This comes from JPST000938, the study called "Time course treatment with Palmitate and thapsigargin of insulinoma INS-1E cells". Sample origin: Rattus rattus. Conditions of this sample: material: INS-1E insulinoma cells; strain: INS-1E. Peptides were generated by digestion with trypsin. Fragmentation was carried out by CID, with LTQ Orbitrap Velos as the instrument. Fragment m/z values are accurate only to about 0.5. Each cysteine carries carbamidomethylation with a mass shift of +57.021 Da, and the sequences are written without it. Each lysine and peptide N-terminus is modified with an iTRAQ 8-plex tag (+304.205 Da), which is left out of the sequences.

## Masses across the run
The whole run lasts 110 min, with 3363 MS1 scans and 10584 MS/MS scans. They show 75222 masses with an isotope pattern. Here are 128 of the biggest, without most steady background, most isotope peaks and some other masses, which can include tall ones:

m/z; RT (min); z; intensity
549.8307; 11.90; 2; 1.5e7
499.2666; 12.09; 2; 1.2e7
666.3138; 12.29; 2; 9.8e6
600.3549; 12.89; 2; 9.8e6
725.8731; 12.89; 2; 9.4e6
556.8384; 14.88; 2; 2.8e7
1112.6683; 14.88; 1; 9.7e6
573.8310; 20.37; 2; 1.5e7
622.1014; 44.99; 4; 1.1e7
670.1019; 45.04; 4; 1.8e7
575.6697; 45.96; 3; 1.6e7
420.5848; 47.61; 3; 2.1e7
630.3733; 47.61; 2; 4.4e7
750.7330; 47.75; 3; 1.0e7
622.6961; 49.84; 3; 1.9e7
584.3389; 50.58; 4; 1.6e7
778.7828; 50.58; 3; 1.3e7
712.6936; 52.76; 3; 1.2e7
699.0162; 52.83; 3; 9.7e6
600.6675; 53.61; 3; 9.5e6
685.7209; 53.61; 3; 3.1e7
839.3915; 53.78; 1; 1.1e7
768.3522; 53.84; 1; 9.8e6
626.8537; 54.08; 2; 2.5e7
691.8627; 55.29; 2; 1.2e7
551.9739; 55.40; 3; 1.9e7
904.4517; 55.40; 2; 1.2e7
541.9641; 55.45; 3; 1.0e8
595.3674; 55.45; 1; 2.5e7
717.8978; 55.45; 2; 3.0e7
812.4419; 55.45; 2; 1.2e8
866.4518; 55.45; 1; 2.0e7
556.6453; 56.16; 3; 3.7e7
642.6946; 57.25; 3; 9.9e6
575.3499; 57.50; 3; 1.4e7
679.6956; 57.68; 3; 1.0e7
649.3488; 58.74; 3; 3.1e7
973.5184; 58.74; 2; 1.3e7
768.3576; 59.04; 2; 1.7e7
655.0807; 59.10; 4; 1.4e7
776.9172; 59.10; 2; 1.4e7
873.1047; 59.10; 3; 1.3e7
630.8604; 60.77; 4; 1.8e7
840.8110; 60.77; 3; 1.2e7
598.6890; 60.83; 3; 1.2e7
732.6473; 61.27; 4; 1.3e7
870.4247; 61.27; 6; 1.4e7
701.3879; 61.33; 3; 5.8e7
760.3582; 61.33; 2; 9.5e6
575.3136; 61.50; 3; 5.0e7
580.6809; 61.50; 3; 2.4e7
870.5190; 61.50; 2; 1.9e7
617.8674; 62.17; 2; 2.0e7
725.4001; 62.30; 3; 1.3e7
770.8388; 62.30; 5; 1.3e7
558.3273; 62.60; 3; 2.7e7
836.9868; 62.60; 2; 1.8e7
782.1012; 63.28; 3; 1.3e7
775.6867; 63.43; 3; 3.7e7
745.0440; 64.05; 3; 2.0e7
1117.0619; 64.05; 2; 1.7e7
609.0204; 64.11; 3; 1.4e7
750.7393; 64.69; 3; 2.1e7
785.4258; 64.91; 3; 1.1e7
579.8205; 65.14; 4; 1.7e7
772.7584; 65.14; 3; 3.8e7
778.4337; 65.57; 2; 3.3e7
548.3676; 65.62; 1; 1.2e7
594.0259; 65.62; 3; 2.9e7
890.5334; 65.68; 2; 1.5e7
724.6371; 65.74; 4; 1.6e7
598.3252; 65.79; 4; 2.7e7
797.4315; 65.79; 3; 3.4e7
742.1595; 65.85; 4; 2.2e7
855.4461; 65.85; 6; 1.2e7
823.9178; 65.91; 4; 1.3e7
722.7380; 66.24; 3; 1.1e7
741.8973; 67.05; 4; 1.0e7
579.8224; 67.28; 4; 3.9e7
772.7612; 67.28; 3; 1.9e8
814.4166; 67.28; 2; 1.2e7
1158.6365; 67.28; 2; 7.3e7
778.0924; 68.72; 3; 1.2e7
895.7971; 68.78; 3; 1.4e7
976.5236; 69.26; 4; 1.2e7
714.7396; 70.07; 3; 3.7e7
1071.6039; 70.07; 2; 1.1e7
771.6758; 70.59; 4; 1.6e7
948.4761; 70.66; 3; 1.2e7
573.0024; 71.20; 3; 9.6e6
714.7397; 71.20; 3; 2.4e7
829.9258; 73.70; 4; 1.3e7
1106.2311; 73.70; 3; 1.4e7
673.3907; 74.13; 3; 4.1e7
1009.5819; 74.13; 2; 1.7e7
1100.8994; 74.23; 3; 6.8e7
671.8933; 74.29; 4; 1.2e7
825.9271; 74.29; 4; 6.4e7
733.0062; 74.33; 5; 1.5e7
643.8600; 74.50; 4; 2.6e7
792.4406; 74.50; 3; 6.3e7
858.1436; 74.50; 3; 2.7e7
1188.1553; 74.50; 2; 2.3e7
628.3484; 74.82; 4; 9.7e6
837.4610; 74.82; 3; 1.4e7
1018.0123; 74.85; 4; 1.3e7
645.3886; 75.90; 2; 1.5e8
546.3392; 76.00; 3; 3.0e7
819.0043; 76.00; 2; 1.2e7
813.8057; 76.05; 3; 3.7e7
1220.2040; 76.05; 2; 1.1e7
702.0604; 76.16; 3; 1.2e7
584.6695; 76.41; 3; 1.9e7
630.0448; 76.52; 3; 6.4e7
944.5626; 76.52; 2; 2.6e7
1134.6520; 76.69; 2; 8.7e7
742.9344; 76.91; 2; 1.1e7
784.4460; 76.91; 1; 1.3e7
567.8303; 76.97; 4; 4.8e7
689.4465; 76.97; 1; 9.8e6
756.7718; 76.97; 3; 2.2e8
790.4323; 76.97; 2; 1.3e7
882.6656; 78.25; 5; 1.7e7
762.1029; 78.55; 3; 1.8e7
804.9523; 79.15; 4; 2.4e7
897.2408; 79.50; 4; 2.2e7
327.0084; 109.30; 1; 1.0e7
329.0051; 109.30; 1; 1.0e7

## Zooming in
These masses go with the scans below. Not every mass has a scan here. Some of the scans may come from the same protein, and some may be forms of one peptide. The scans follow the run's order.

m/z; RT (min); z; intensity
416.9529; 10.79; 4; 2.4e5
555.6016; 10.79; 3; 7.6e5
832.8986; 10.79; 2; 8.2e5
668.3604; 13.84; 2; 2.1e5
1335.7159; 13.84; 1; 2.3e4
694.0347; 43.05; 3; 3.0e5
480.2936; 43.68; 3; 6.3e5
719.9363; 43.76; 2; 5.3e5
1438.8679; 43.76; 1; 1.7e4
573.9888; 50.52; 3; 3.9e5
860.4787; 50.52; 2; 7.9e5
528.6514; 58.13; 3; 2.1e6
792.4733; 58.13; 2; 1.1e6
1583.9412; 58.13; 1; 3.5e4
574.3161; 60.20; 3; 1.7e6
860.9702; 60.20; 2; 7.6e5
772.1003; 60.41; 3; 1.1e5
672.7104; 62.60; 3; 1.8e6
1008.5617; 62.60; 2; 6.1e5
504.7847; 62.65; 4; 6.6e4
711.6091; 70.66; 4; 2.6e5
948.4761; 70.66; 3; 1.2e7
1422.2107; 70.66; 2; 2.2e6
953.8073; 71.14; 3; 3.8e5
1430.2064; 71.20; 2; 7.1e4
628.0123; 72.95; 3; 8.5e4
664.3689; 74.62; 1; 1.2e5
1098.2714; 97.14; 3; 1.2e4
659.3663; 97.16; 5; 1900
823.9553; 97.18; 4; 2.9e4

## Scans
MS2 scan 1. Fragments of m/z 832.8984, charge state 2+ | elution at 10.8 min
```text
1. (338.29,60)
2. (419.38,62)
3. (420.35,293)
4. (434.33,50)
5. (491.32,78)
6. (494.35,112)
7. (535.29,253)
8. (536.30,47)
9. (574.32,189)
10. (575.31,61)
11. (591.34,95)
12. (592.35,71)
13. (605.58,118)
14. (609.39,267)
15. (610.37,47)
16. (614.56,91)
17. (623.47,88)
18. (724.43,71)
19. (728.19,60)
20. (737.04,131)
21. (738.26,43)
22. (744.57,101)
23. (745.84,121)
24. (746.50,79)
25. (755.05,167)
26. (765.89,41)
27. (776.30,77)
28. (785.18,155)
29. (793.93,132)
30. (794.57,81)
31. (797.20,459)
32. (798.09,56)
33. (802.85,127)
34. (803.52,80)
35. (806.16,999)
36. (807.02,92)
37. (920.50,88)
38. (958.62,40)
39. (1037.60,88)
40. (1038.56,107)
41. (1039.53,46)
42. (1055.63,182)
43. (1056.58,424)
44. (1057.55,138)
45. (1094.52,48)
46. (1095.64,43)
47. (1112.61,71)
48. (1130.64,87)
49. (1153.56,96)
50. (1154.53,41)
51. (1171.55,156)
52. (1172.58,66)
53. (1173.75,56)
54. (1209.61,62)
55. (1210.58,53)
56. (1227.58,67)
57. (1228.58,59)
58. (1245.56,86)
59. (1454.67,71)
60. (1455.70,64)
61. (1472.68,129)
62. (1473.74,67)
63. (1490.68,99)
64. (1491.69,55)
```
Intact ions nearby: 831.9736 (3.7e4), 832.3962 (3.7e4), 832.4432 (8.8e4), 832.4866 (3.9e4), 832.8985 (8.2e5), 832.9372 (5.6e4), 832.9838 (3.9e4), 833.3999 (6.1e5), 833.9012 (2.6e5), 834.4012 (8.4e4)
Peaks accounted for:
y3 +YRR	494.35
y4 +D	609.39
y5 +D	724.43
y8 +YSR	1130.64
y9 +D	1245.56
y9^2	623.47
b1 +D	420.35
b2 +D	535.29
b6	1056.58
b7 +D	1171.55
b9 +YR	1490.68
y4-H2O	591.34
y8-H2O	1112.61
y9-H2O	1227.58
y9-H2O^2	614.56
b6-H2O	1038.56
b7-H2O	1153.56
b9-H2O	1472.68
b2 iso1	536.30
y4 iso1	610.37
b6 iso1	1057.55
b7 iso1	1172.58
b9 iso1	1491.69
Peptide: DDYSRDDYRR
Confidence: high, 99%
Next best: -

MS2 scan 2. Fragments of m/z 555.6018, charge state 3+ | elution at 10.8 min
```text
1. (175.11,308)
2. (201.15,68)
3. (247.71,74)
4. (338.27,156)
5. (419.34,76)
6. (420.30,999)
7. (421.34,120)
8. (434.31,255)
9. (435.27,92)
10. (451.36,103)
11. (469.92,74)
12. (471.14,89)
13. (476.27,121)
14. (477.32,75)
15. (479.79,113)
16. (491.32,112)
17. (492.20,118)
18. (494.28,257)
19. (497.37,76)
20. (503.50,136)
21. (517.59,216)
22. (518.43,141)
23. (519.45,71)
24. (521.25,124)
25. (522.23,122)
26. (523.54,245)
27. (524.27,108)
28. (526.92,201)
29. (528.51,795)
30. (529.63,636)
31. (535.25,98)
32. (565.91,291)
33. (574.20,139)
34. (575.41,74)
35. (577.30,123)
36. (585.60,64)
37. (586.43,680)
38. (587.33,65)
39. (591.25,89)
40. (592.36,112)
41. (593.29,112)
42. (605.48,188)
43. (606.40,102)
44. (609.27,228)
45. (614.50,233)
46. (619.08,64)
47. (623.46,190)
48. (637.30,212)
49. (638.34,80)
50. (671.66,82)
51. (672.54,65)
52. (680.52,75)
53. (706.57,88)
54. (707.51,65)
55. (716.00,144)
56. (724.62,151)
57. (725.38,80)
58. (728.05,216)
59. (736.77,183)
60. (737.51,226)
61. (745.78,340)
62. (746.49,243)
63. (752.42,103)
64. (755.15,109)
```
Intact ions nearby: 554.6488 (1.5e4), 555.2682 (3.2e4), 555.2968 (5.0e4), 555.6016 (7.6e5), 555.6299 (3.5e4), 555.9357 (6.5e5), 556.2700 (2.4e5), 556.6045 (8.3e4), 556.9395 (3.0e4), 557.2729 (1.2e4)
Same neutral mass as scan 1, at another charge and at about the same time. The peaks in common include scan 1's b1, b2, y3, y4 and y9^2.
Peaks accounted for:
y1 +R	175.11
y3 +YR	494.28
y3^2	247.71
y4 +D	609.27
y8^2	565.91
y9^2 +D	623.46
b1 +D	420.30
b2 +D	535.25
b5^2 +YSR	471.14
b6^2 +D	528.51
b7^2 +D	586.43
b9^2 +YR	745.78
y3-H2O	476.27
y4-H2O	591.25
b1 iso1	421.34
Peptide: DDYSRDDYRR
Confidence: high, 98%
Next best: -

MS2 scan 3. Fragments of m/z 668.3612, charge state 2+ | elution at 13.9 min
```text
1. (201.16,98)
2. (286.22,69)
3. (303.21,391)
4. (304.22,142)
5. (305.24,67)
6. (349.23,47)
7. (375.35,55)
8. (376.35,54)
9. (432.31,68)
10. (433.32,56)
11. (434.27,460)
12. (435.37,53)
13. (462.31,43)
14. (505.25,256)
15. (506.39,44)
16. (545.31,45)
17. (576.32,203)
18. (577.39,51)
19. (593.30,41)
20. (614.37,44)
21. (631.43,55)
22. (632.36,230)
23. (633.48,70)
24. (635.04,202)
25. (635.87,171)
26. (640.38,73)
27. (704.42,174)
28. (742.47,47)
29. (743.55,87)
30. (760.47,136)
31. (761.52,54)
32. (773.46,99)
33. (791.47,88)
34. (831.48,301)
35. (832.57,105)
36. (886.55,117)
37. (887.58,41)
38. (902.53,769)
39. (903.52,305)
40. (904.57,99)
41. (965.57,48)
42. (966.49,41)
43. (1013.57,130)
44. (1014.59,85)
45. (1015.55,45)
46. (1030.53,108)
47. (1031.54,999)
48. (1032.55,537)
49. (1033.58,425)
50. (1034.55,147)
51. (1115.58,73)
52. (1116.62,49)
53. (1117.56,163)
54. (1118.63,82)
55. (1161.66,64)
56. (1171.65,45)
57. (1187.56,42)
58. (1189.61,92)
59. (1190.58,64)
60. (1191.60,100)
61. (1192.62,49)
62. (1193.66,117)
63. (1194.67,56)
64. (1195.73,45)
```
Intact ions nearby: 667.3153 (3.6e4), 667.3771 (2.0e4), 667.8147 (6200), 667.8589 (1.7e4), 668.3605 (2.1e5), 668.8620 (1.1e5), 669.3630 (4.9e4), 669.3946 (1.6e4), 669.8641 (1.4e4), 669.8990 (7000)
Peaks accounted for:
y2 +QR	303.21
y3 +E	432.31
y4 +I	545.31
y5 +S	632.36
y6 +Q	760.47
y7 +A	831.48
y8 +A	902.53
b1 +E	434.27
b2 +A	505.25
b3 +A	576.32
b4 +Q	704.42
b5 +S	791.47
b6 +I	904.57
b8 +EQ	1161.66
y2-NH3	286.22
y5-H2O	614.37
y6-H2O	742.47
b5-H2O	773.46
b6-H2O	886.55
b1 iso1	435.37
b2 iso1	506.39
b3 iso1	577.39
y5 iso1	633.48
y6 iso1	761.52
y7 iso1	832.57
y8 iso1	903.52
Peptide: EAAQSIEQR
Confidence: high, 99%
Next best: -

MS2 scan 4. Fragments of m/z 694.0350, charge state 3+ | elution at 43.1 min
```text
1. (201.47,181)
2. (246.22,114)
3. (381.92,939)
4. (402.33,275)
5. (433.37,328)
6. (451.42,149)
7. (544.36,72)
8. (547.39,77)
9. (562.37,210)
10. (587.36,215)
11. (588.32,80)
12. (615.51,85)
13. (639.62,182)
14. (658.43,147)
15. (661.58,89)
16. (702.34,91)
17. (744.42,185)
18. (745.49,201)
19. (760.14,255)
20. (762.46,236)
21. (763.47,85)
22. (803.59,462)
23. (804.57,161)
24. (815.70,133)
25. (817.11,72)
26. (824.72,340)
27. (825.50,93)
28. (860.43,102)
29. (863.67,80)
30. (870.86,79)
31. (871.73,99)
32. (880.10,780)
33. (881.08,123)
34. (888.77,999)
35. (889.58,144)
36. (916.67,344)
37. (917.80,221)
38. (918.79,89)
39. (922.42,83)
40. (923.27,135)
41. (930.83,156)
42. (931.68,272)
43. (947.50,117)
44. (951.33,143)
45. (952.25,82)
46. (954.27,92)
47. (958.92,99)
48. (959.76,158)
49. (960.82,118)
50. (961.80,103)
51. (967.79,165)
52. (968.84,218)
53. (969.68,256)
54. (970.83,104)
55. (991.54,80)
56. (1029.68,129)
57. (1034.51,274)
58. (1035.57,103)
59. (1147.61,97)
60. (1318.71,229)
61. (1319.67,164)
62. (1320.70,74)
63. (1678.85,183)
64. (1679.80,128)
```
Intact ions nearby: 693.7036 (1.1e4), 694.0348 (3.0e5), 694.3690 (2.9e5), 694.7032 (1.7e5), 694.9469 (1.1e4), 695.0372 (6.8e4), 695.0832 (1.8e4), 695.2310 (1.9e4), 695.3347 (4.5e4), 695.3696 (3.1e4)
Peaks accounted for:
y2 +AR	246.22
y3 +R	402.33
y7	762.46
y7^2	381.92
y12^2	639.62
y14^2 +QI	760.14
y15^2 +E	824.72
b1 +Q	433.37
b2 +E	562.37
b4 +QI	803.59
b5 +L	916.67
b6 +L	1029.68
b9 +SSD	1318.71
b13	1678.85
y5-NH3	587.36
y6-NH3	658.43
y7-H2O	744.42
y7-NH3	745.49
y8-NH3	860.43
y9-NH3	947.50
y10-NH3	1034.51
y11-NH3	1147.61
y15-H2O^2	815.70
b2-H2O	544.36
y5-NH3 iso1	588.32
y7 iso1	763.47
b4 iso1	804.57
b5 iso1	917.80
y10-NH3 iso1	1035.57
b9 iso1	1319.67
b13 iso1	1679.80
Peptide: QEQILLSSDSASDRAR
Confidence: high, 99%
Next best: -

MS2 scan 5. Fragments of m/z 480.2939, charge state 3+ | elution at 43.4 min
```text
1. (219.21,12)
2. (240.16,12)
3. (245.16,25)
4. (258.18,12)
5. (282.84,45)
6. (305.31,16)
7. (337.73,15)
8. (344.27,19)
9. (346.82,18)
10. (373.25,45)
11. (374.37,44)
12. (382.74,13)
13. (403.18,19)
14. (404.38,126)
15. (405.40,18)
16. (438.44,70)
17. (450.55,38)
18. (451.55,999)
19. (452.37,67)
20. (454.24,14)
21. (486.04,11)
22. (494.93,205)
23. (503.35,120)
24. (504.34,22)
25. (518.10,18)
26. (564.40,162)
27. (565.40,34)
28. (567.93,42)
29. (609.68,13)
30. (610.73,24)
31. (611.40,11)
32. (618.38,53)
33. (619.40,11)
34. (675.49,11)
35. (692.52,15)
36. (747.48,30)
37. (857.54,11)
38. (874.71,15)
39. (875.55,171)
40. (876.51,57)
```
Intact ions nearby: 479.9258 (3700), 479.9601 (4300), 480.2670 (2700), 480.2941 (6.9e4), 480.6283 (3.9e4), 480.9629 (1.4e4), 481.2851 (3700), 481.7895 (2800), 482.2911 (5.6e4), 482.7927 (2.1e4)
Peaks accounted for:
y1 +K	451.55
y2 +L	564.40
y2^2	282.84
b1 +V	404.38
b2 +V	503.35
b3 +D	618.38
b4 +E	747.48
b5 +Q	875.55
b5^2	438.44
b6^2 +L	494.93
b1 iso1	405.40
y1 iso1	452.37
b2 iso1	504.34
y2 iso1	565.40
b3 iso1	619.40
b5 iso1	876.51
Peptide: VVDEQLK
Confidence: fairly high, 85%
Next best: EQLAELK, very low, 10%

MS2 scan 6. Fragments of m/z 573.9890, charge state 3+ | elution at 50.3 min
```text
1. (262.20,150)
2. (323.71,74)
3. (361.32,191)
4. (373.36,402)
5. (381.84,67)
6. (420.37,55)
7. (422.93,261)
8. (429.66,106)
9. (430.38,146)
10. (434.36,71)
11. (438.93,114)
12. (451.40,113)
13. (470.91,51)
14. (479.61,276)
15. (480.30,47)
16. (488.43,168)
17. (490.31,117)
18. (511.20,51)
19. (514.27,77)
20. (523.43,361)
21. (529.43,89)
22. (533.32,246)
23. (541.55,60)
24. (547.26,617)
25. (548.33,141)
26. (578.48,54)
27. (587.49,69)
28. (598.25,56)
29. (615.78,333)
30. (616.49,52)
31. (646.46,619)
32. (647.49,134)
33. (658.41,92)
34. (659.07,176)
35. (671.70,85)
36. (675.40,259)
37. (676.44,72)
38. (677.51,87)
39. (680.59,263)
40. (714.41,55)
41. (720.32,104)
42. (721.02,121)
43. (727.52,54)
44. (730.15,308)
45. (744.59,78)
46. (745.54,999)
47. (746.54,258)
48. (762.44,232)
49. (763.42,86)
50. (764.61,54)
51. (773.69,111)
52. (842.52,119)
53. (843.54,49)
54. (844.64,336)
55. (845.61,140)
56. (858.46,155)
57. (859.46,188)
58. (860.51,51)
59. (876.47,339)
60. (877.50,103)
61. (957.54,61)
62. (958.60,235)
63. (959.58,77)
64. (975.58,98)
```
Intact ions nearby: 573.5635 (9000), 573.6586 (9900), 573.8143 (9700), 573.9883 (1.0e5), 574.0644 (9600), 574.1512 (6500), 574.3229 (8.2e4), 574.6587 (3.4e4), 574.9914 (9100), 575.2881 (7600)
Peaks accounted for:
y2 +SR	262.20
y3 +V	361.32
y4 +E	490.31
y5 +G	547.26
y6 +Q	675.40
y7 +S	762.44
y7^2	381.84
y8 +N	876.47
y8^2	438.93
y9 +V	975.58
y9^2	488.43
b1 +E	434.36
b2 +V	533.32
b3 +L	646.46
b4 +V	745.54
b5 +V	844.64
b6 +N	958.60
b7^2 +S	523.43
b8^2 +Q	587.49
b9^2 +G	615.78
b10^2 +E	680.59
b11^2 +V	730.15
b12^2 +S	773.69
y6-NH3	658.41
y8-H2O	858.46
y8-NH3	859.46
y9-H2O	957.54
b4-H2O	727.52
b6-H2O^2	470.91
b8-H2O^2	578.48
b11-H2O^2	721.02
y5 iso1	548.33
b3 iso1	647.49
y6 iso1	676.44
b4 iso1	746.54
y7 iso1	763.42
b5 iso1	845.61
y8-NH3 iso1	860.51
y8 iso1	877.50
b6 iso1	959.58
Peptide: EVLVVNSQGEVSR
Confidence: high, 99%
Next best: -

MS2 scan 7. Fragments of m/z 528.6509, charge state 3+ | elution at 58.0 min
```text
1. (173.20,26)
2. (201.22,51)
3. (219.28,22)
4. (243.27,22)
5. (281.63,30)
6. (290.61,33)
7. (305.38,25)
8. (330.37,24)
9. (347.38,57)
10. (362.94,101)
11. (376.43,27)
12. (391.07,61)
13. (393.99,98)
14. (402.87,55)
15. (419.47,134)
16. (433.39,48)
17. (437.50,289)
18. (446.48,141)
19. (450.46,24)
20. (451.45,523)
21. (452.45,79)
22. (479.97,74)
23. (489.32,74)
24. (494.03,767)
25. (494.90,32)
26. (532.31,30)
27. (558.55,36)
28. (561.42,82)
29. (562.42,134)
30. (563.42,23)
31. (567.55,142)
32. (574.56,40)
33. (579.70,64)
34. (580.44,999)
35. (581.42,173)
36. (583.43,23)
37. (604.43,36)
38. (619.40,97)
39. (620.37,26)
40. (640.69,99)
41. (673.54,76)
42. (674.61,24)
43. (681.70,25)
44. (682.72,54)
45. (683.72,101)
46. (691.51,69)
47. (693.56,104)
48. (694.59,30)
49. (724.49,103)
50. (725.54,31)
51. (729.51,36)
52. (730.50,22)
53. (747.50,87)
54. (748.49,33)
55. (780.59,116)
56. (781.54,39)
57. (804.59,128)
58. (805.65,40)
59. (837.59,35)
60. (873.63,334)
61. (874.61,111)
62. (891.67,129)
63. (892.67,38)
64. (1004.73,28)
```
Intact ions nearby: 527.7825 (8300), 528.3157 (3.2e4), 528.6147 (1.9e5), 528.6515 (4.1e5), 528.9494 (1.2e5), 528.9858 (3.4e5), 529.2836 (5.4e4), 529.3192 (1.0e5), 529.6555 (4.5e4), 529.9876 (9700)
Peaks accounted for:
y1 +K	451.45
y2 +E	580.44
y3 +I	693.56
y4 +S	780.59
y4^2	391.07
b1 +A	376.43
b3 +ID	604.43
b4 +S	691.51
b5 +L	804.59
b5^2	402.87
b6 +S	891.67
b6^2	446.48
b7 +I	1004.73
b8^2 +E	567.55
y1-H2O	433.39
y2-H2O	562.42
b5-H2O^2	393.99
b6-H2O	873.63
b6-H2O^2	437.50
b7-H2O^2	494.03
y1 iso1	452.45
y2 iso1	581.42
y3 iso1	694.59
y4 iso1	781.54
b5 iso1	805.65
b6-H2O iso1	874.61
b6 iso1	892.67
Peptide: AIDSLSIEK
Confidence: high, 99%
Next best: -

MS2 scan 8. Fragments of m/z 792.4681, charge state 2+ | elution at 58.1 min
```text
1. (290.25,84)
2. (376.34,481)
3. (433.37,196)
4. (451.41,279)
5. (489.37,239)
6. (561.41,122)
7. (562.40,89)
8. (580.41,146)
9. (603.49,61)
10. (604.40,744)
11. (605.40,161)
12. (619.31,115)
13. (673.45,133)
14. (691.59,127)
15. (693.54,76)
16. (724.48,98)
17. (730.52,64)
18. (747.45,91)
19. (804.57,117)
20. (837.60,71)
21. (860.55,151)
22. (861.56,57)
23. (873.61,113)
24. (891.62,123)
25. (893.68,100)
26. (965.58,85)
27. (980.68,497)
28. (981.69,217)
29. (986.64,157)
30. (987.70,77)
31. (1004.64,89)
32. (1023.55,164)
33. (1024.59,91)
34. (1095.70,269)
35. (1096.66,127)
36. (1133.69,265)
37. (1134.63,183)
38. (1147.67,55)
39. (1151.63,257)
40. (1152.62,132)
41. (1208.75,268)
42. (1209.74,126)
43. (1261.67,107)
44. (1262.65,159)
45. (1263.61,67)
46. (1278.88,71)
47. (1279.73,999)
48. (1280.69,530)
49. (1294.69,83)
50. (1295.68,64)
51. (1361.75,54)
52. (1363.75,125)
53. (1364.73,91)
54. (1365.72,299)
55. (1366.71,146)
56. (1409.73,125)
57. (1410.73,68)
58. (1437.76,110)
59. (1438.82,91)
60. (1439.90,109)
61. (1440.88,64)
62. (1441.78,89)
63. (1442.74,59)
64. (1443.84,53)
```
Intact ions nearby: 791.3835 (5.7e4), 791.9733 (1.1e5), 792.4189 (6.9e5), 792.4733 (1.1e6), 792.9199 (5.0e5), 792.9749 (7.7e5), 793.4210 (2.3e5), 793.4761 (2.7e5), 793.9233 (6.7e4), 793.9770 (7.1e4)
Same neutral mass as scan 7, at another charge and at about the same time. Shared peaks include that scan's b3, b4, b5, b6, b7, y1, y2 and y3.
Peaks accounted for:
y1 +K	451.41
y2 +E	580.41
y3 +I	693.54
y5 +LS	893.68
y6 +S	980.68
y7 +D	1095.70
y8 +I	1208.75
b1 +A	376.34
b2 +I	489.37
b3 +D	604.40
b4 +S	691.59
b5 +L	804.57
b6 +S	891.62
b7 +I	1004.64
b8 +E	1133.69
y1-H2O	433.37
b4-H2O	673.45
b6-H2O	873.61
b7-H2O	986.64
b3 iso1	605.40
y6 iso1	981.69
b7-H2O iso1	987.70
y7 iso1	1096.66
b8 iso1	1134.63
y8 iso1	1209.74
Peptide: AIDSLSIEK
Confidence: fairly high, 90%
Next best: -

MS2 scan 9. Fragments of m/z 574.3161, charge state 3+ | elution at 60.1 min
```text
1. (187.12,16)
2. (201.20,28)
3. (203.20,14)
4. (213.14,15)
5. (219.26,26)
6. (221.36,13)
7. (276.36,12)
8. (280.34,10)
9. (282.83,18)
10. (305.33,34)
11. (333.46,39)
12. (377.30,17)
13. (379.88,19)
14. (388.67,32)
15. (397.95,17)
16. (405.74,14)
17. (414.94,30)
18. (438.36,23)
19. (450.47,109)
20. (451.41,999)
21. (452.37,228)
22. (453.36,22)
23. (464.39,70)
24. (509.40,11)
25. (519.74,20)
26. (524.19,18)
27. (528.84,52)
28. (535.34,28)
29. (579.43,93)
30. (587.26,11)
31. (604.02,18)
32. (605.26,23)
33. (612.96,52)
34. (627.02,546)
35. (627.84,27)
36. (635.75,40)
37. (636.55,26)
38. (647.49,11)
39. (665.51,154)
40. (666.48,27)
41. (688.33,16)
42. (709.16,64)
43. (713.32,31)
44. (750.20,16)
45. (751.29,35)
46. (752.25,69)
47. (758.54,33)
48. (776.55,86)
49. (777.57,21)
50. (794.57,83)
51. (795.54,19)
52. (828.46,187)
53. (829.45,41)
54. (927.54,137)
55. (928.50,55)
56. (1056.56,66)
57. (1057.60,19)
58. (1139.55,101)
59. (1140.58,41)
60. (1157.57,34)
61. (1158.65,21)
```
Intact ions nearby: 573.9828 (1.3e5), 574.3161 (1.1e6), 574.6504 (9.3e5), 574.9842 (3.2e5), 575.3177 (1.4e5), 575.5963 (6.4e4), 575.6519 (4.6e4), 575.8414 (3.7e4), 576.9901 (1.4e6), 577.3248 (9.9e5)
Peaks accounted for:
y1 +K	451.41
y3 +TL	665.51
y3^2	333.46
y4 +E	794.57
b3 +FTC	713.32
b4 +D	828.46
b4^2	414.94
b5 +V	927.54
b5^2	464.39
b6 +E	1056.56
b6^2	528.84
b7 +T	1157.57
b7^2	579.43
y4-H2O	776.55
y5-H2O^2	438.36
b2-H2O	535.34
b7-H2O	1139.55
b8-H2O^2	627.02
y3 iso1	666.48
y4 iso1	795.54
b4 iso1	829.45
b5 iso1	928.50
b6 iso1	1057.60
b7-H2O iso1	1140.58
b7 iso1	1158.65
Peptide: FTCDVETLK
Confidence: high, 99%
Next best: -

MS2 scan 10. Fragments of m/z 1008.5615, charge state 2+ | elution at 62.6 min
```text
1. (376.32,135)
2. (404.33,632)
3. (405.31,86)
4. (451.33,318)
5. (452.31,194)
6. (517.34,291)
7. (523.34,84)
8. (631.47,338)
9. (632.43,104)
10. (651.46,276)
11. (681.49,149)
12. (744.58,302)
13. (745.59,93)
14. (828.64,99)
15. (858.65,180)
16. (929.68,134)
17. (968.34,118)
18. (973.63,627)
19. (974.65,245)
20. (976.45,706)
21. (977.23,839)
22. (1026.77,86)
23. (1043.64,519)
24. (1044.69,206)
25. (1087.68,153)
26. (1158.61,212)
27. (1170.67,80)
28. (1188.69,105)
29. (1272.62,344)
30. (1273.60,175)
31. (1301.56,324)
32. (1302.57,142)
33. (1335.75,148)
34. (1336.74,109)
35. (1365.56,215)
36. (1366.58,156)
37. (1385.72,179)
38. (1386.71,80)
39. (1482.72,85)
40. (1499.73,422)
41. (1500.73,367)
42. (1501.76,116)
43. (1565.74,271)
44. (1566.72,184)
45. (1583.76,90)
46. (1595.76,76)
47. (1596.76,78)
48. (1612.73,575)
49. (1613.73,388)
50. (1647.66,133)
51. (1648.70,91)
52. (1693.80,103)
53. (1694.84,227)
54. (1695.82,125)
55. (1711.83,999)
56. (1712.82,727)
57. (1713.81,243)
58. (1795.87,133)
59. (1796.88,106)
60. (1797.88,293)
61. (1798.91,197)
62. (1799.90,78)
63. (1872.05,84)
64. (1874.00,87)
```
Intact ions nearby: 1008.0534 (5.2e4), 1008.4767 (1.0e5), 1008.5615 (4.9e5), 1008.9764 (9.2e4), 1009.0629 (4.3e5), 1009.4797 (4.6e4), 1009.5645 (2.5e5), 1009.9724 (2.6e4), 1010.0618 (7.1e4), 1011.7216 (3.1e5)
Peaks accounted for:
y1 +K	451.33
y3 +TE	681.49
y4 +F	828.64
y5 +T	929.68
y6 +N	1043.64
y7 +D	1158.61
y8 +N	1272.62
y9 +L	1385.72
y10 +N	1499.73
y11 +I	1612.73
b1 +V	404.33
b2 +I	517.34
b3 +N	631.47
b4 +L	744.58
b5 +N	858.65
b6 +D	973.63
b7 +N	1087.68
b8 +T	1188.69
b9 +F	1335.75
b11 +TE	1565.74
y10-NH3	1482.72
y11-NH3	1595.76
b8-H2O	1170.67
a1	376.32
b1 iso1	405.31
b3 iso1	632.43
b4 iso1	745.59
b6 iso1	974.65
y6 iso1	1044.69
y8 iso1	1273.60
b9 iso1	1336.74
y9 iso1	1386.71
y10 iso1	1500.73
b11 iso1	1566.72
y11-NH3 iso1	1596.76
y11 iso1	1613.73
Peptide: VINLNDNTFTEK
Confidence: high, 99%
Next best: -

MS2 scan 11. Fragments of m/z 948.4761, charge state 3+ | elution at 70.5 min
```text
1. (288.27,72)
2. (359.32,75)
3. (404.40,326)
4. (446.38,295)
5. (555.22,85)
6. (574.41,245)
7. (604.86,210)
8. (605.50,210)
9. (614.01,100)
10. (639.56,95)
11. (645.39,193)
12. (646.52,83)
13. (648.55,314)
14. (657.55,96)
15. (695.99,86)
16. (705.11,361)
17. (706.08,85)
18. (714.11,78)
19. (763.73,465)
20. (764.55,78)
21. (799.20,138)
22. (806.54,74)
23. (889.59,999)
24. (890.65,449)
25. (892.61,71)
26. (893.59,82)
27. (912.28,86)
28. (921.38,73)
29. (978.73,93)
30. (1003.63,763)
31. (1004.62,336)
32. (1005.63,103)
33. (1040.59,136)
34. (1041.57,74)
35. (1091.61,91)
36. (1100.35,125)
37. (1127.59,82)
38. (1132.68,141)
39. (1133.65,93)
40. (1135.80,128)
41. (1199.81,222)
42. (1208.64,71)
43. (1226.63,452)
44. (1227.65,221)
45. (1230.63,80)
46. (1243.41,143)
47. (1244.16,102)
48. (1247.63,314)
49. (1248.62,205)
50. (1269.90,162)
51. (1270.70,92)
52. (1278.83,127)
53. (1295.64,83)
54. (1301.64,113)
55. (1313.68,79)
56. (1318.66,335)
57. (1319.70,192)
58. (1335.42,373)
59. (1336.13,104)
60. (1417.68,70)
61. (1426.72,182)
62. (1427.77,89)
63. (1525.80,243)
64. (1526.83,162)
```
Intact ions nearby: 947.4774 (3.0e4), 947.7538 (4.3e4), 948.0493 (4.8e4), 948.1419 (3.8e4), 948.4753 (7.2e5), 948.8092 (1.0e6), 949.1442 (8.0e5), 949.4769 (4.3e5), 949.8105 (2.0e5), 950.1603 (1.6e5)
Peaks accounted for:
y2 +LR	288.27
y3 +A	359.32
y4 +S	446.38
y5 +Q	574.41
y6 +A	645.39
y8 +PF	889.59
y9 +N	1003.63
y10 +E	1132.68
y11 +D	1247.63
y12 +A	1318.66
y13 +V	1417.68
b1 +V	404.40
b3 +SN	605.50
b6 +SGG	806.54
b8 +SM(+15.99)	1040.59
b9 +S	1127.59
b10 +V	1226.63
b10^2	614.01
b11 +S	1313.68
b11^2	657.55
b12 +L	1426.72
b12^2	714.11
b13 +V	1525.80
b13^2	763.73
b14^2 +A	799.20
b16^2 +DE	921.38
b19^2 +NPF	1100.35
b20^2 +A	1135.80
b21^2 +Q	1199.81
b22^2 +S	1243.41
b23^2 +A	1278.83
b24^2 +L	1335.42
y11-NH3	1230.63
y12-NH3	1301.64
b10-H2O	1208.64
b11-H2O	1295.64
b12-H2O^2	705.11
b7 or y17-H2O^2	893.59
y6 iso1	646.52
y8 iso1	890.65
y9 iso1	1004.62
b8 iso1	1041.57
y10 iso1	1133.65
b10 iso1	1227.65
y11 iso1	1248.62
y12 iso1	1319.70
b12 iso1	1427.77
b13 iso1	1526.83
Peptide: VSNSGGSM(+15.99)SVSLVADENPFAQSALR
Confidence: high, 99%
Next best: -

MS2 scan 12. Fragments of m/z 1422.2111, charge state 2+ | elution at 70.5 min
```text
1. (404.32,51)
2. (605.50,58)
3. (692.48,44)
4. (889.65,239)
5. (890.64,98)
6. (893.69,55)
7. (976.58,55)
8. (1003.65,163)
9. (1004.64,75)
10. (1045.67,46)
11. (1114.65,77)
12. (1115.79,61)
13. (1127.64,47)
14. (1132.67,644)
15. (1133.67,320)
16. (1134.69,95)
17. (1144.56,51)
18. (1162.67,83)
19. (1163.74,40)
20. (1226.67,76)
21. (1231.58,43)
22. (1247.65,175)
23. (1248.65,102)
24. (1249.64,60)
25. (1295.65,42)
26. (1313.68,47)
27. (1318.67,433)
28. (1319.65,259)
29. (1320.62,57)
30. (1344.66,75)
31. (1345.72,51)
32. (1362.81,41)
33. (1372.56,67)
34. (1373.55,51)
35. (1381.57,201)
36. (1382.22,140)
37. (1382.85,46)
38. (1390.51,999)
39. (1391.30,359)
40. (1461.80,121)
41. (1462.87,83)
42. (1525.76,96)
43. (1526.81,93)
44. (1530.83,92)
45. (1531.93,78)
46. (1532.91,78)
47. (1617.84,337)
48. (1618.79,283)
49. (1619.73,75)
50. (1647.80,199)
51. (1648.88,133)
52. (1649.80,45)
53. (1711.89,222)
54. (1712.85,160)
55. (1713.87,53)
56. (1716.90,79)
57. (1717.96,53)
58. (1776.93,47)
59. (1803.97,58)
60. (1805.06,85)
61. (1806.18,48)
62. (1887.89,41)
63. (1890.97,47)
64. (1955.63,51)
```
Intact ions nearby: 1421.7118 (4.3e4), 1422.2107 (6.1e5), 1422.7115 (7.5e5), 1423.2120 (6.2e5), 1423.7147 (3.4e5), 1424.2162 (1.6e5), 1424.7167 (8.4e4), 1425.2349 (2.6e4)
Same neutral mass as scan 11, at another charge and at about the same time. Shared peaks include scan 11's b10, b11, b13, y8, y9, y10, y11 and y12.
Peaks accounted for:
y8	889.65
y9 +N	1003.65
y10 +E	1132.67
y11 +D	1247.65
y12 +A	1318.67
y14 +LV	1530.83
y15 +S	1617.84
y16 +V	1716.90
y17 +S	1803.97
b1 +V	404.32
b3 +SN	605.50
b4 +S	692.48
b9	1127.64
b10 +V	1226.67
b11 +S	1313.68
b13 +LV	1525.76
b15 +AD	1711.89
y10-H2O	1114.65
b11-H2O	1295.65
y8 iso1	890.64
y9 iso1	1004.64
y10-H2O iso1	1115.79
y10 iso1	1133.67
y11 iso1	1248.65
y12 iso1	1319.65
b13 iso1	1526.81
y14 iso1	1531.93
y15 iso1	1618.79
b15 iso1	1712.85
y16 iso1	1717.96
Peptide: VSNSGGSM(+15.99)SVSLVADENPFAQSALR
Confidence: high, 99%
Next best: -

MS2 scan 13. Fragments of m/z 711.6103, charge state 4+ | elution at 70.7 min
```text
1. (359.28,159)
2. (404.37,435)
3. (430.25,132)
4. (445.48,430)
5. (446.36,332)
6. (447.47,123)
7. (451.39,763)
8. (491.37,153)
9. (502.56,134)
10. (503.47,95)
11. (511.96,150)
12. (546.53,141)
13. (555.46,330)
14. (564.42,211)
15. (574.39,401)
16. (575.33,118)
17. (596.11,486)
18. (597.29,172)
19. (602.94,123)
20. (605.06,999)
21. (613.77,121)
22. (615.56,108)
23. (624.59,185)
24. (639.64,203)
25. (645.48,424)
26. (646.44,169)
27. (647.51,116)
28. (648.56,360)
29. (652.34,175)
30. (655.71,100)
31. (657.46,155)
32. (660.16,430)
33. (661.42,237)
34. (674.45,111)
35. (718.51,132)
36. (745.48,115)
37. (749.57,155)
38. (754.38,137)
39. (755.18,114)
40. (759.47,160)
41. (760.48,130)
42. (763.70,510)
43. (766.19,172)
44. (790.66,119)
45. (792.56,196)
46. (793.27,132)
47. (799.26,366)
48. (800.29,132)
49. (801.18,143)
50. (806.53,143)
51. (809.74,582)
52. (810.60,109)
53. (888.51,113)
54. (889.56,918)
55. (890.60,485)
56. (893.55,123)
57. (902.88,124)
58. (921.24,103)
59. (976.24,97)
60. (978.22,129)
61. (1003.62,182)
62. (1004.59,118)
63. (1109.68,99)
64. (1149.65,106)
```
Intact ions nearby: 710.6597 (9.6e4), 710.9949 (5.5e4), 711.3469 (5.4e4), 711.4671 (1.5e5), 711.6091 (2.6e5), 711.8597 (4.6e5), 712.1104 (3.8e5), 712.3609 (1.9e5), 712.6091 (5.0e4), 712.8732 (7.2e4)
Same neutral mass as scan 12, in a different charge state and at about the same time. Shared peaks include that scan's b1, y8 and y9.
Peaks accounted for:
y3 +ALR	359.28
y4 +S	446.36
y5 +Q	574.39
y6 +A	645.48
y7 +F	792.56
y8 +P	889.56
y8^2	445.48
y9 +N	1003.62
y9^2	502.56
y11^2 +DE	624.59
y12^2 +A	660.16
y14^2 +LV	766.19
y15^2 +S	809.74
y17^2 +SV	902.88
y18^2 +M(+15.99)	976.24
b1 +V	404.37
b2 +S	491.37
b5 +NSG	749.57
b6 +G	806.53
b7 +S	893.55
b13^2	763.70
b14^2 +A	799.26
b16^2 +DE	921.24
b17^2 +N	978.22
b4-H2O	674.45
y4 iso1	447.47
y5 iso1	575.33
y6 iso1	646.44
y8 iso1	890.60
y9 iso1	1004.59
Peptide: VSNSGGSM(+15.99)SVSLVADENPFAQSALR
Confidence: high, 99%
Next best: -

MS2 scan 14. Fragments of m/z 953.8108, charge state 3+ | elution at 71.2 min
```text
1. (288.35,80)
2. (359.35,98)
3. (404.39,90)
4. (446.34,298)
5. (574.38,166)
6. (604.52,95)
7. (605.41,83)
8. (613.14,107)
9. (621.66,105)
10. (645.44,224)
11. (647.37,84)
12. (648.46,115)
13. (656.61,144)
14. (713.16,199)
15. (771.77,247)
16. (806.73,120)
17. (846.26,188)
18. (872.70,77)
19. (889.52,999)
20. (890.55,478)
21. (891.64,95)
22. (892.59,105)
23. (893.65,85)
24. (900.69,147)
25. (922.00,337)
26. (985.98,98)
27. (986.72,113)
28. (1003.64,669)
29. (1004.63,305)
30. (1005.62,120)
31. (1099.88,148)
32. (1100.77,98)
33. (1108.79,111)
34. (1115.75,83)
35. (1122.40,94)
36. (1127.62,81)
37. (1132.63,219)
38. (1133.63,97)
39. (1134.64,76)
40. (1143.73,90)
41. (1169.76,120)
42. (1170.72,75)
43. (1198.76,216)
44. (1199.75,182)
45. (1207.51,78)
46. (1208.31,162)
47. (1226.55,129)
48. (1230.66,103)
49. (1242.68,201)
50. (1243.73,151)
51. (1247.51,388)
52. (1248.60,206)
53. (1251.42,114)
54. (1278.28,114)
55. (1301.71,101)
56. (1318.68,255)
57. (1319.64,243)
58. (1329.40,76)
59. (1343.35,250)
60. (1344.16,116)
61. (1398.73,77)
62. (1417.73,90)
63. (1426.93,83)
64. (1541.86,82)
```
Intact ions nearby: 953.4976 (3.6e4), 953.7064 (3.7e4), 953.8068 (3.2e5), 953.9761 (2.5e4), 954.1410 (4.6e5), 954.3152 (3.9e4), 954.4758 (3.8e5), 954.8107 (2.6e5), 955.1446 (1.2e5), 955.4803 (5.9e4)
Against scan 13, the neutral mass is about 16.00 Da heavier. Shared peaks include that scan's b1, y3, y4, y5, y6, y8 and y9. Shifted by that mass, divided by the ion's charge: scan 13's b13^2 to 771.77, b17^2 to 985.98.
Peaks accounted for:
y2 +LR	288.35
y3 +A	359.35
y4 +S	446.34
y5 +Q	574.38
y6 +A	645.44
y8 +PF	889.52
y9 +N	1003.64
y10 +E	1132.63
y11 +D	1247.51
y12 +A	1318.68
y13 +V	1417.73
b1 +V	404.39
b10	1242.68
b13 +SLV	1541.86
b13^2	771.77
b17^2	985.98
b20^2 +PFA	1143.73
b21^2 +Q	1207.51
b22^2 +S	1251.42
b24^2 +AL	1343.35
y8-NH3	872.70
y11-NH3	1230.66
b21-H2O^2	1198.76
a11 or y12-NH3	1301.71
y8 iso1	890.55
y9 iso1	1004.63
y10 iso1	1133.63
b10 iso1	1243.73
y11 iso1	1248.60
y12 iso1	1319.64
Peptide: VSNSGGSM(+31.99)SVSLVADENPFAQSALR
Confidence: fairly high, 85%
Next best: -

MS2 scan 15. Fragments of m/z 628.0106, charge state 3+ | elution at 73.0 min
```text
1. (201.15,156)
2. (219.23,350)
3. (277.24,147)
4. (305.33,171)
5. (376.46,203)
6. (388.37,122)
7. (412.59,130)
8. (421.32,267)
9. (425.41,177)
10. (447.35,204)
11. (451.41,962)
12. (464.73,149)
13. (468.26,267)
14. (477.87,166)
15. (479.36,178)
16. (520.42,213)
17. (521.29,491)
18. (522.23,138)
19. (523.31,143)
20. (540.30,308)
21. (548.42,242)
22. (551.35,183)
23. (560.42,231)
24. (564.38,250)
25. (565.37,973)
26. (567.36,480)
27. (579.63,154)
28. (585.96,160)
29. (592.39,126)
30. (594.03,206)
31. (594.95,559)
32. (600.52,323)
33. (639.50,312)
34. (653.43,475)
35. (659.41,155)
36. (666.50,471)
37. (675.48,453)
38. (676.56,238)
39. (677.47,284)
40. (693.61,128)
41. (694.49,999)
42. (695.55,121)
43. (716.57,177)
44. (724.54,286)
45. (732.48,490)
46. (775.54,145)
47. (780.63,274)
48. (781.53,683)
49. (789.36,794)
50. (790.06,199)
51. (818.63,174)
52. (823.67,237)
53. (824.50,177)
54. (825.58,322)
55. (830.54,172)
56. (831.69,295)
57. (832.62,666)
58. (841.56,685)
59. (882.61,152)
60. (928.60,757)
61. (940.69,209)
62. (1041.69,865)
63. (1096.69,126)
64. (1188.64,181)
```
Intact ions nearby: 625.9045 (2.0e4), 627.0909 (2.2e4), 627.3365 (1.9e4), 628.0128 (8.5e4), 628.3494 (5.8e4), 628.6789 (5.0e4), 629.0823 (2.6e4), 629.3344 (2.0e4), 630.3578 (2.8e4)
Peaks accounted for:
y1 +K	451.41
y2 +N	565.37
y3 +E	694.49
y4 +M(+15.99)	841.56
y4^2	421.32
y5^2 +L	477.87
y6^2 +F	551.35
b1 +Y	468.26
b2 +V	567.36
b3 +V	666.50
b4 +D	781.53
b5 +F	928.60
b5^2	464.73
b6 +L	1041.69
b6^2	521.29
b7 +M(+15.99)	1188.64
b7^2	594.95
b8^2 +E	659.41
b9^2 +N	716.57
y2-NH3	548.42
y3-NH3	677.47
b7-H2O^2	585.96
y3 iso1	695.55
Peptide: YVVDFLM(+15.99)ENK
Confidence: high, 99%
Next best: -

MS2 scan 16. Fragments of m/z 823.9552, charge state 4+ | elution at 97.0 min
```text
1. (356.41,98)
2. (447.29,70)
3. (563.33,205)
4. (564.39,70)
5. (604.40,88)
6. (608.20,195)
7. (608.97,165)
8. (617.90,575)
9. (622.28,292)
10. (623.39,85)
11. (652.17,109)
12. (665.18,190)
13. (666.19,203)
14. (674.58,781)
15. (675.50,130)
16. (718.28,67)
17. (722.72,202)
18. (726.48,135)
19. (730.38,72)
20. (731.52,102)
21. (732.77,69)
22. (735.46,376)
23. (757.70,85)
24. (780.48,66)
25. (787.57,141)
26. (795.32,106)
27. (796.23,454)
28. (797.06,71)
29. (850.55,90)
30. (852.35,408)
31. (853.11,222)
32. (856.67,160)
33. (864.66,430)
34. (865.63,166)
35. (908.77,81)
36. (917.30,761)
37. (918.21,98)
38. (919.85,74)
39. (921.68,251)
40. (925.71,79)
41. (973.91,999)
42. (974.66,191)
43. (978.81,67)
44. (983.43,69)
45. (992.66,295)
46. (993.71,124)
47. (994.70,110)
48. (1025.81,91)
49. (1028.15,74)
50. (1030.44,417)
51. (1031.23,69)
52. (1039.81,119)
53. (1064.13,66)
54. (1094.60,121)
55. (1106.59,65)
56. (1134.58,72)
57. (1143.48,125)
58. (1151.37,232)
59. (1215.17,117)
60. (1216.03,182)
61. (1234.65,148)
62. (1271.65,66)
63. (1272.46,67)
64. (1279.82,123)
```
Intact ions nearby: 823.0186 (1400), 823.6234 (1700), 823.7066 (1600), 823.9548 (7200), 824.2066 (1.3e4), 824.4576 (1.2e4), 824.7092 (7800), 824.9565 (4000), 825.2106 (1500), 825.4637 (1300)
Peaks accounted for:
y4	563.33
y5 +Y	726.48
y8^2 +LGK	665.18
y12^2	917.30
y13^2 +L	973.91
y14^2 +L	1030.44
y15^2 +Q	1094.60
y16^2 +N	1151.37
y18^2 +GA	1215.17
y19^2 +E	1279.82
b3 +TSE	622.28
b4 +I	735.46
b5 +E	864.66
b6 +G	921.68
b7 +A	992.66
b8 +N	1106.59
b9 +Q	1234.65
b9^2	617.90
b10^2 +L	674.58
b14^2	925.71
b15^2 +D	983.43
b16^2 +L	1039.81
b3-H2O	604.40
b13^2 or y11^2	852.35
y4 iso1	564.39
b3 iso1	623.39
b5 iso1	865.63
b7 iso1	993.71
Peptide: TSEIEGANQLLELFDLGKYFIQR
Confidence: high, 99%
Next best: -

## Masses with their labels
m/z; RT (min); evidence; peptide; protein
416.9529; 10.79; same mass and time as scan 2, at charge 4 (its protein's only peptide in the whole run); DDYSRDDYRR; Eif4b (rests on one peptide)
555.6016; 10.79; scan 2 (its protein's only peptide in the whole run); DDYSRDDYRR; Eif4b (rests on one peptide)
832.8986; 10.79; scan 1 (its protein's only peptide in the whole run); DDYSRDDYRR; Eif4b (rests on one peptide)
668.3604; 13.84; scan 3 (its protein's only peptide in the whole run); EAAQSIEQR; Dennd5b (rests on one peptide)
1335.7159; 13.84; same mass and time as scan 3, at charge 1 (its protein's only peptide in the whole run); EAAQSIEQR; Dennd5b (rests on one peptide)
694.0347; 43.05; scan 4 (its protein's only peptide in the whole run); QEQILLSSDSASDRAR; Arhgef16 (rests on one peptide)
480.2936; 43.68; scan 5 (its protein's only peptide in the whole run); VVDEQLK; Carmil1 (rests on one peptide)
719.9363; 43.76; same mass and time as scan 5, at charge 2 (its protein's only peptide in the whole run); VVDEQLK; Carmil1 (rests on one peptide)
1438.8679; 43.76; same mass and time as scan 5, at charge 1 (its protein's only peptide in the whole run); VVDEQLK; Carmil1 (rests on one peptide)
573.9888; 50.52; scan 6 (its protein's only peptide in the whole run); EVLVVNSQGEVSR; Bptf (rests on one peptide)
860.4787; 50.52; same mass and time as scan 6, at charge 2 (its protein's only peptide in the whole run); EVLVVNSQGEVSR; Bptf (rests on one peptide)
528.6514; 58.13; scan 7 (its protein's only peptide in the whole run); AIDSLSIEK; Sardh (rests on one peptide)
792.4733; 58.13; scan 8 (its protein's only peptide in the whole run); AIDSLSIEK; Sardh (rests on one peptide)
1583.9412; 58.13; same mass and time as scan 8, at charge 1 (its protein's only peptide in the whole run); AIDSLSIEK; Sardh (rests on one peptide)
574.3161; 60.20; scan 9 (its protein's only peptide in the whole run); FTCDVETLK; Spats2 (rests on one peptide)
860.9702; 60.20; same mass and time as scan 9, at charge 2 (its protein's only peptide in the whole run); FTCDVETLK; Spats2 (rests on one peptide)
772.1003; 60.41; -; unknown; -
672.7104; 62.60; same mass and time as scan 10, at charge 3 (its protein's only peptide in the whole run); VINLNDNTFTEK; Rangap1 (rests on one peptide)
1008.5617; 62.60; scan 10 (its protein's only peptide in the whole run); VINLNDNTFTEK; Rangap1 (rests on one peptide)
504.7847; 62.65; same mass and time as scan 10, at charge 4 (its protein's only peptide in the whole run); VINLNDNTFTEK; Rangap1 (rests on one peptide)
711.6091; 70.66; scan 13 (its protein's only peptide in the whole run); VSNSGGSM(+15.99)SVSLVADENPFAQSALR; Gsn (rests on one peptide)
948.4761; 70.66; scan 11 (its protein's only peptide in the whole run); VSNSGGSM(+15.99)SVSLVADENPFAQSALR; Gsn (rests on one peptide)
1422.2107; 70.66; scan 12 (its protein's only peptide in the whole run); VSNSGGSM(+15.99)SVSLVADENPFAQSALR; Gsn (rests on one peptide)
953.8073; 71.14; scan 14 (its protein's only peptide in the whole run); VSNSGGSM(+31.99)SVSLVADENPFAQSALR; Gsn (rests on one peptide)
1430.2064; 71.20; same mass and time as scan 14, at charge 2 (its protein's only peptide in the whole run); VSNSGGSM(+31.99)SVSLVADENPFAQSALR; Gsn (rests on one peptide)
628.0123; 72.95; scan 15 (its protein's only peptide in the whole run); YVVDFLM(+15.99)ENK; Eif2b3 (rests on one peptide)
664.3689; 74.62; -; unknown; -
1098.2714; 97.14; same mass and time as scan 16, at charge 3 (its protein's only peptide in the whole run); TSEIEGANQLLELFDLGKYFIQR; Mdp1 (rests on one peptide)
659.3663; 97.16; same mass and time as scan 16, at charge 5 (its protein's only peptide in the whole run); TSEIEGANQLLELFDLGKYFIQR; Mdp1 (rests on one peptide)
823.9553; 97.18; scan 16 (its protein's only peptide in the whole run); TSEIEGANQLLELFDLGKYFIQR; Mdp1 (rests on one peptide)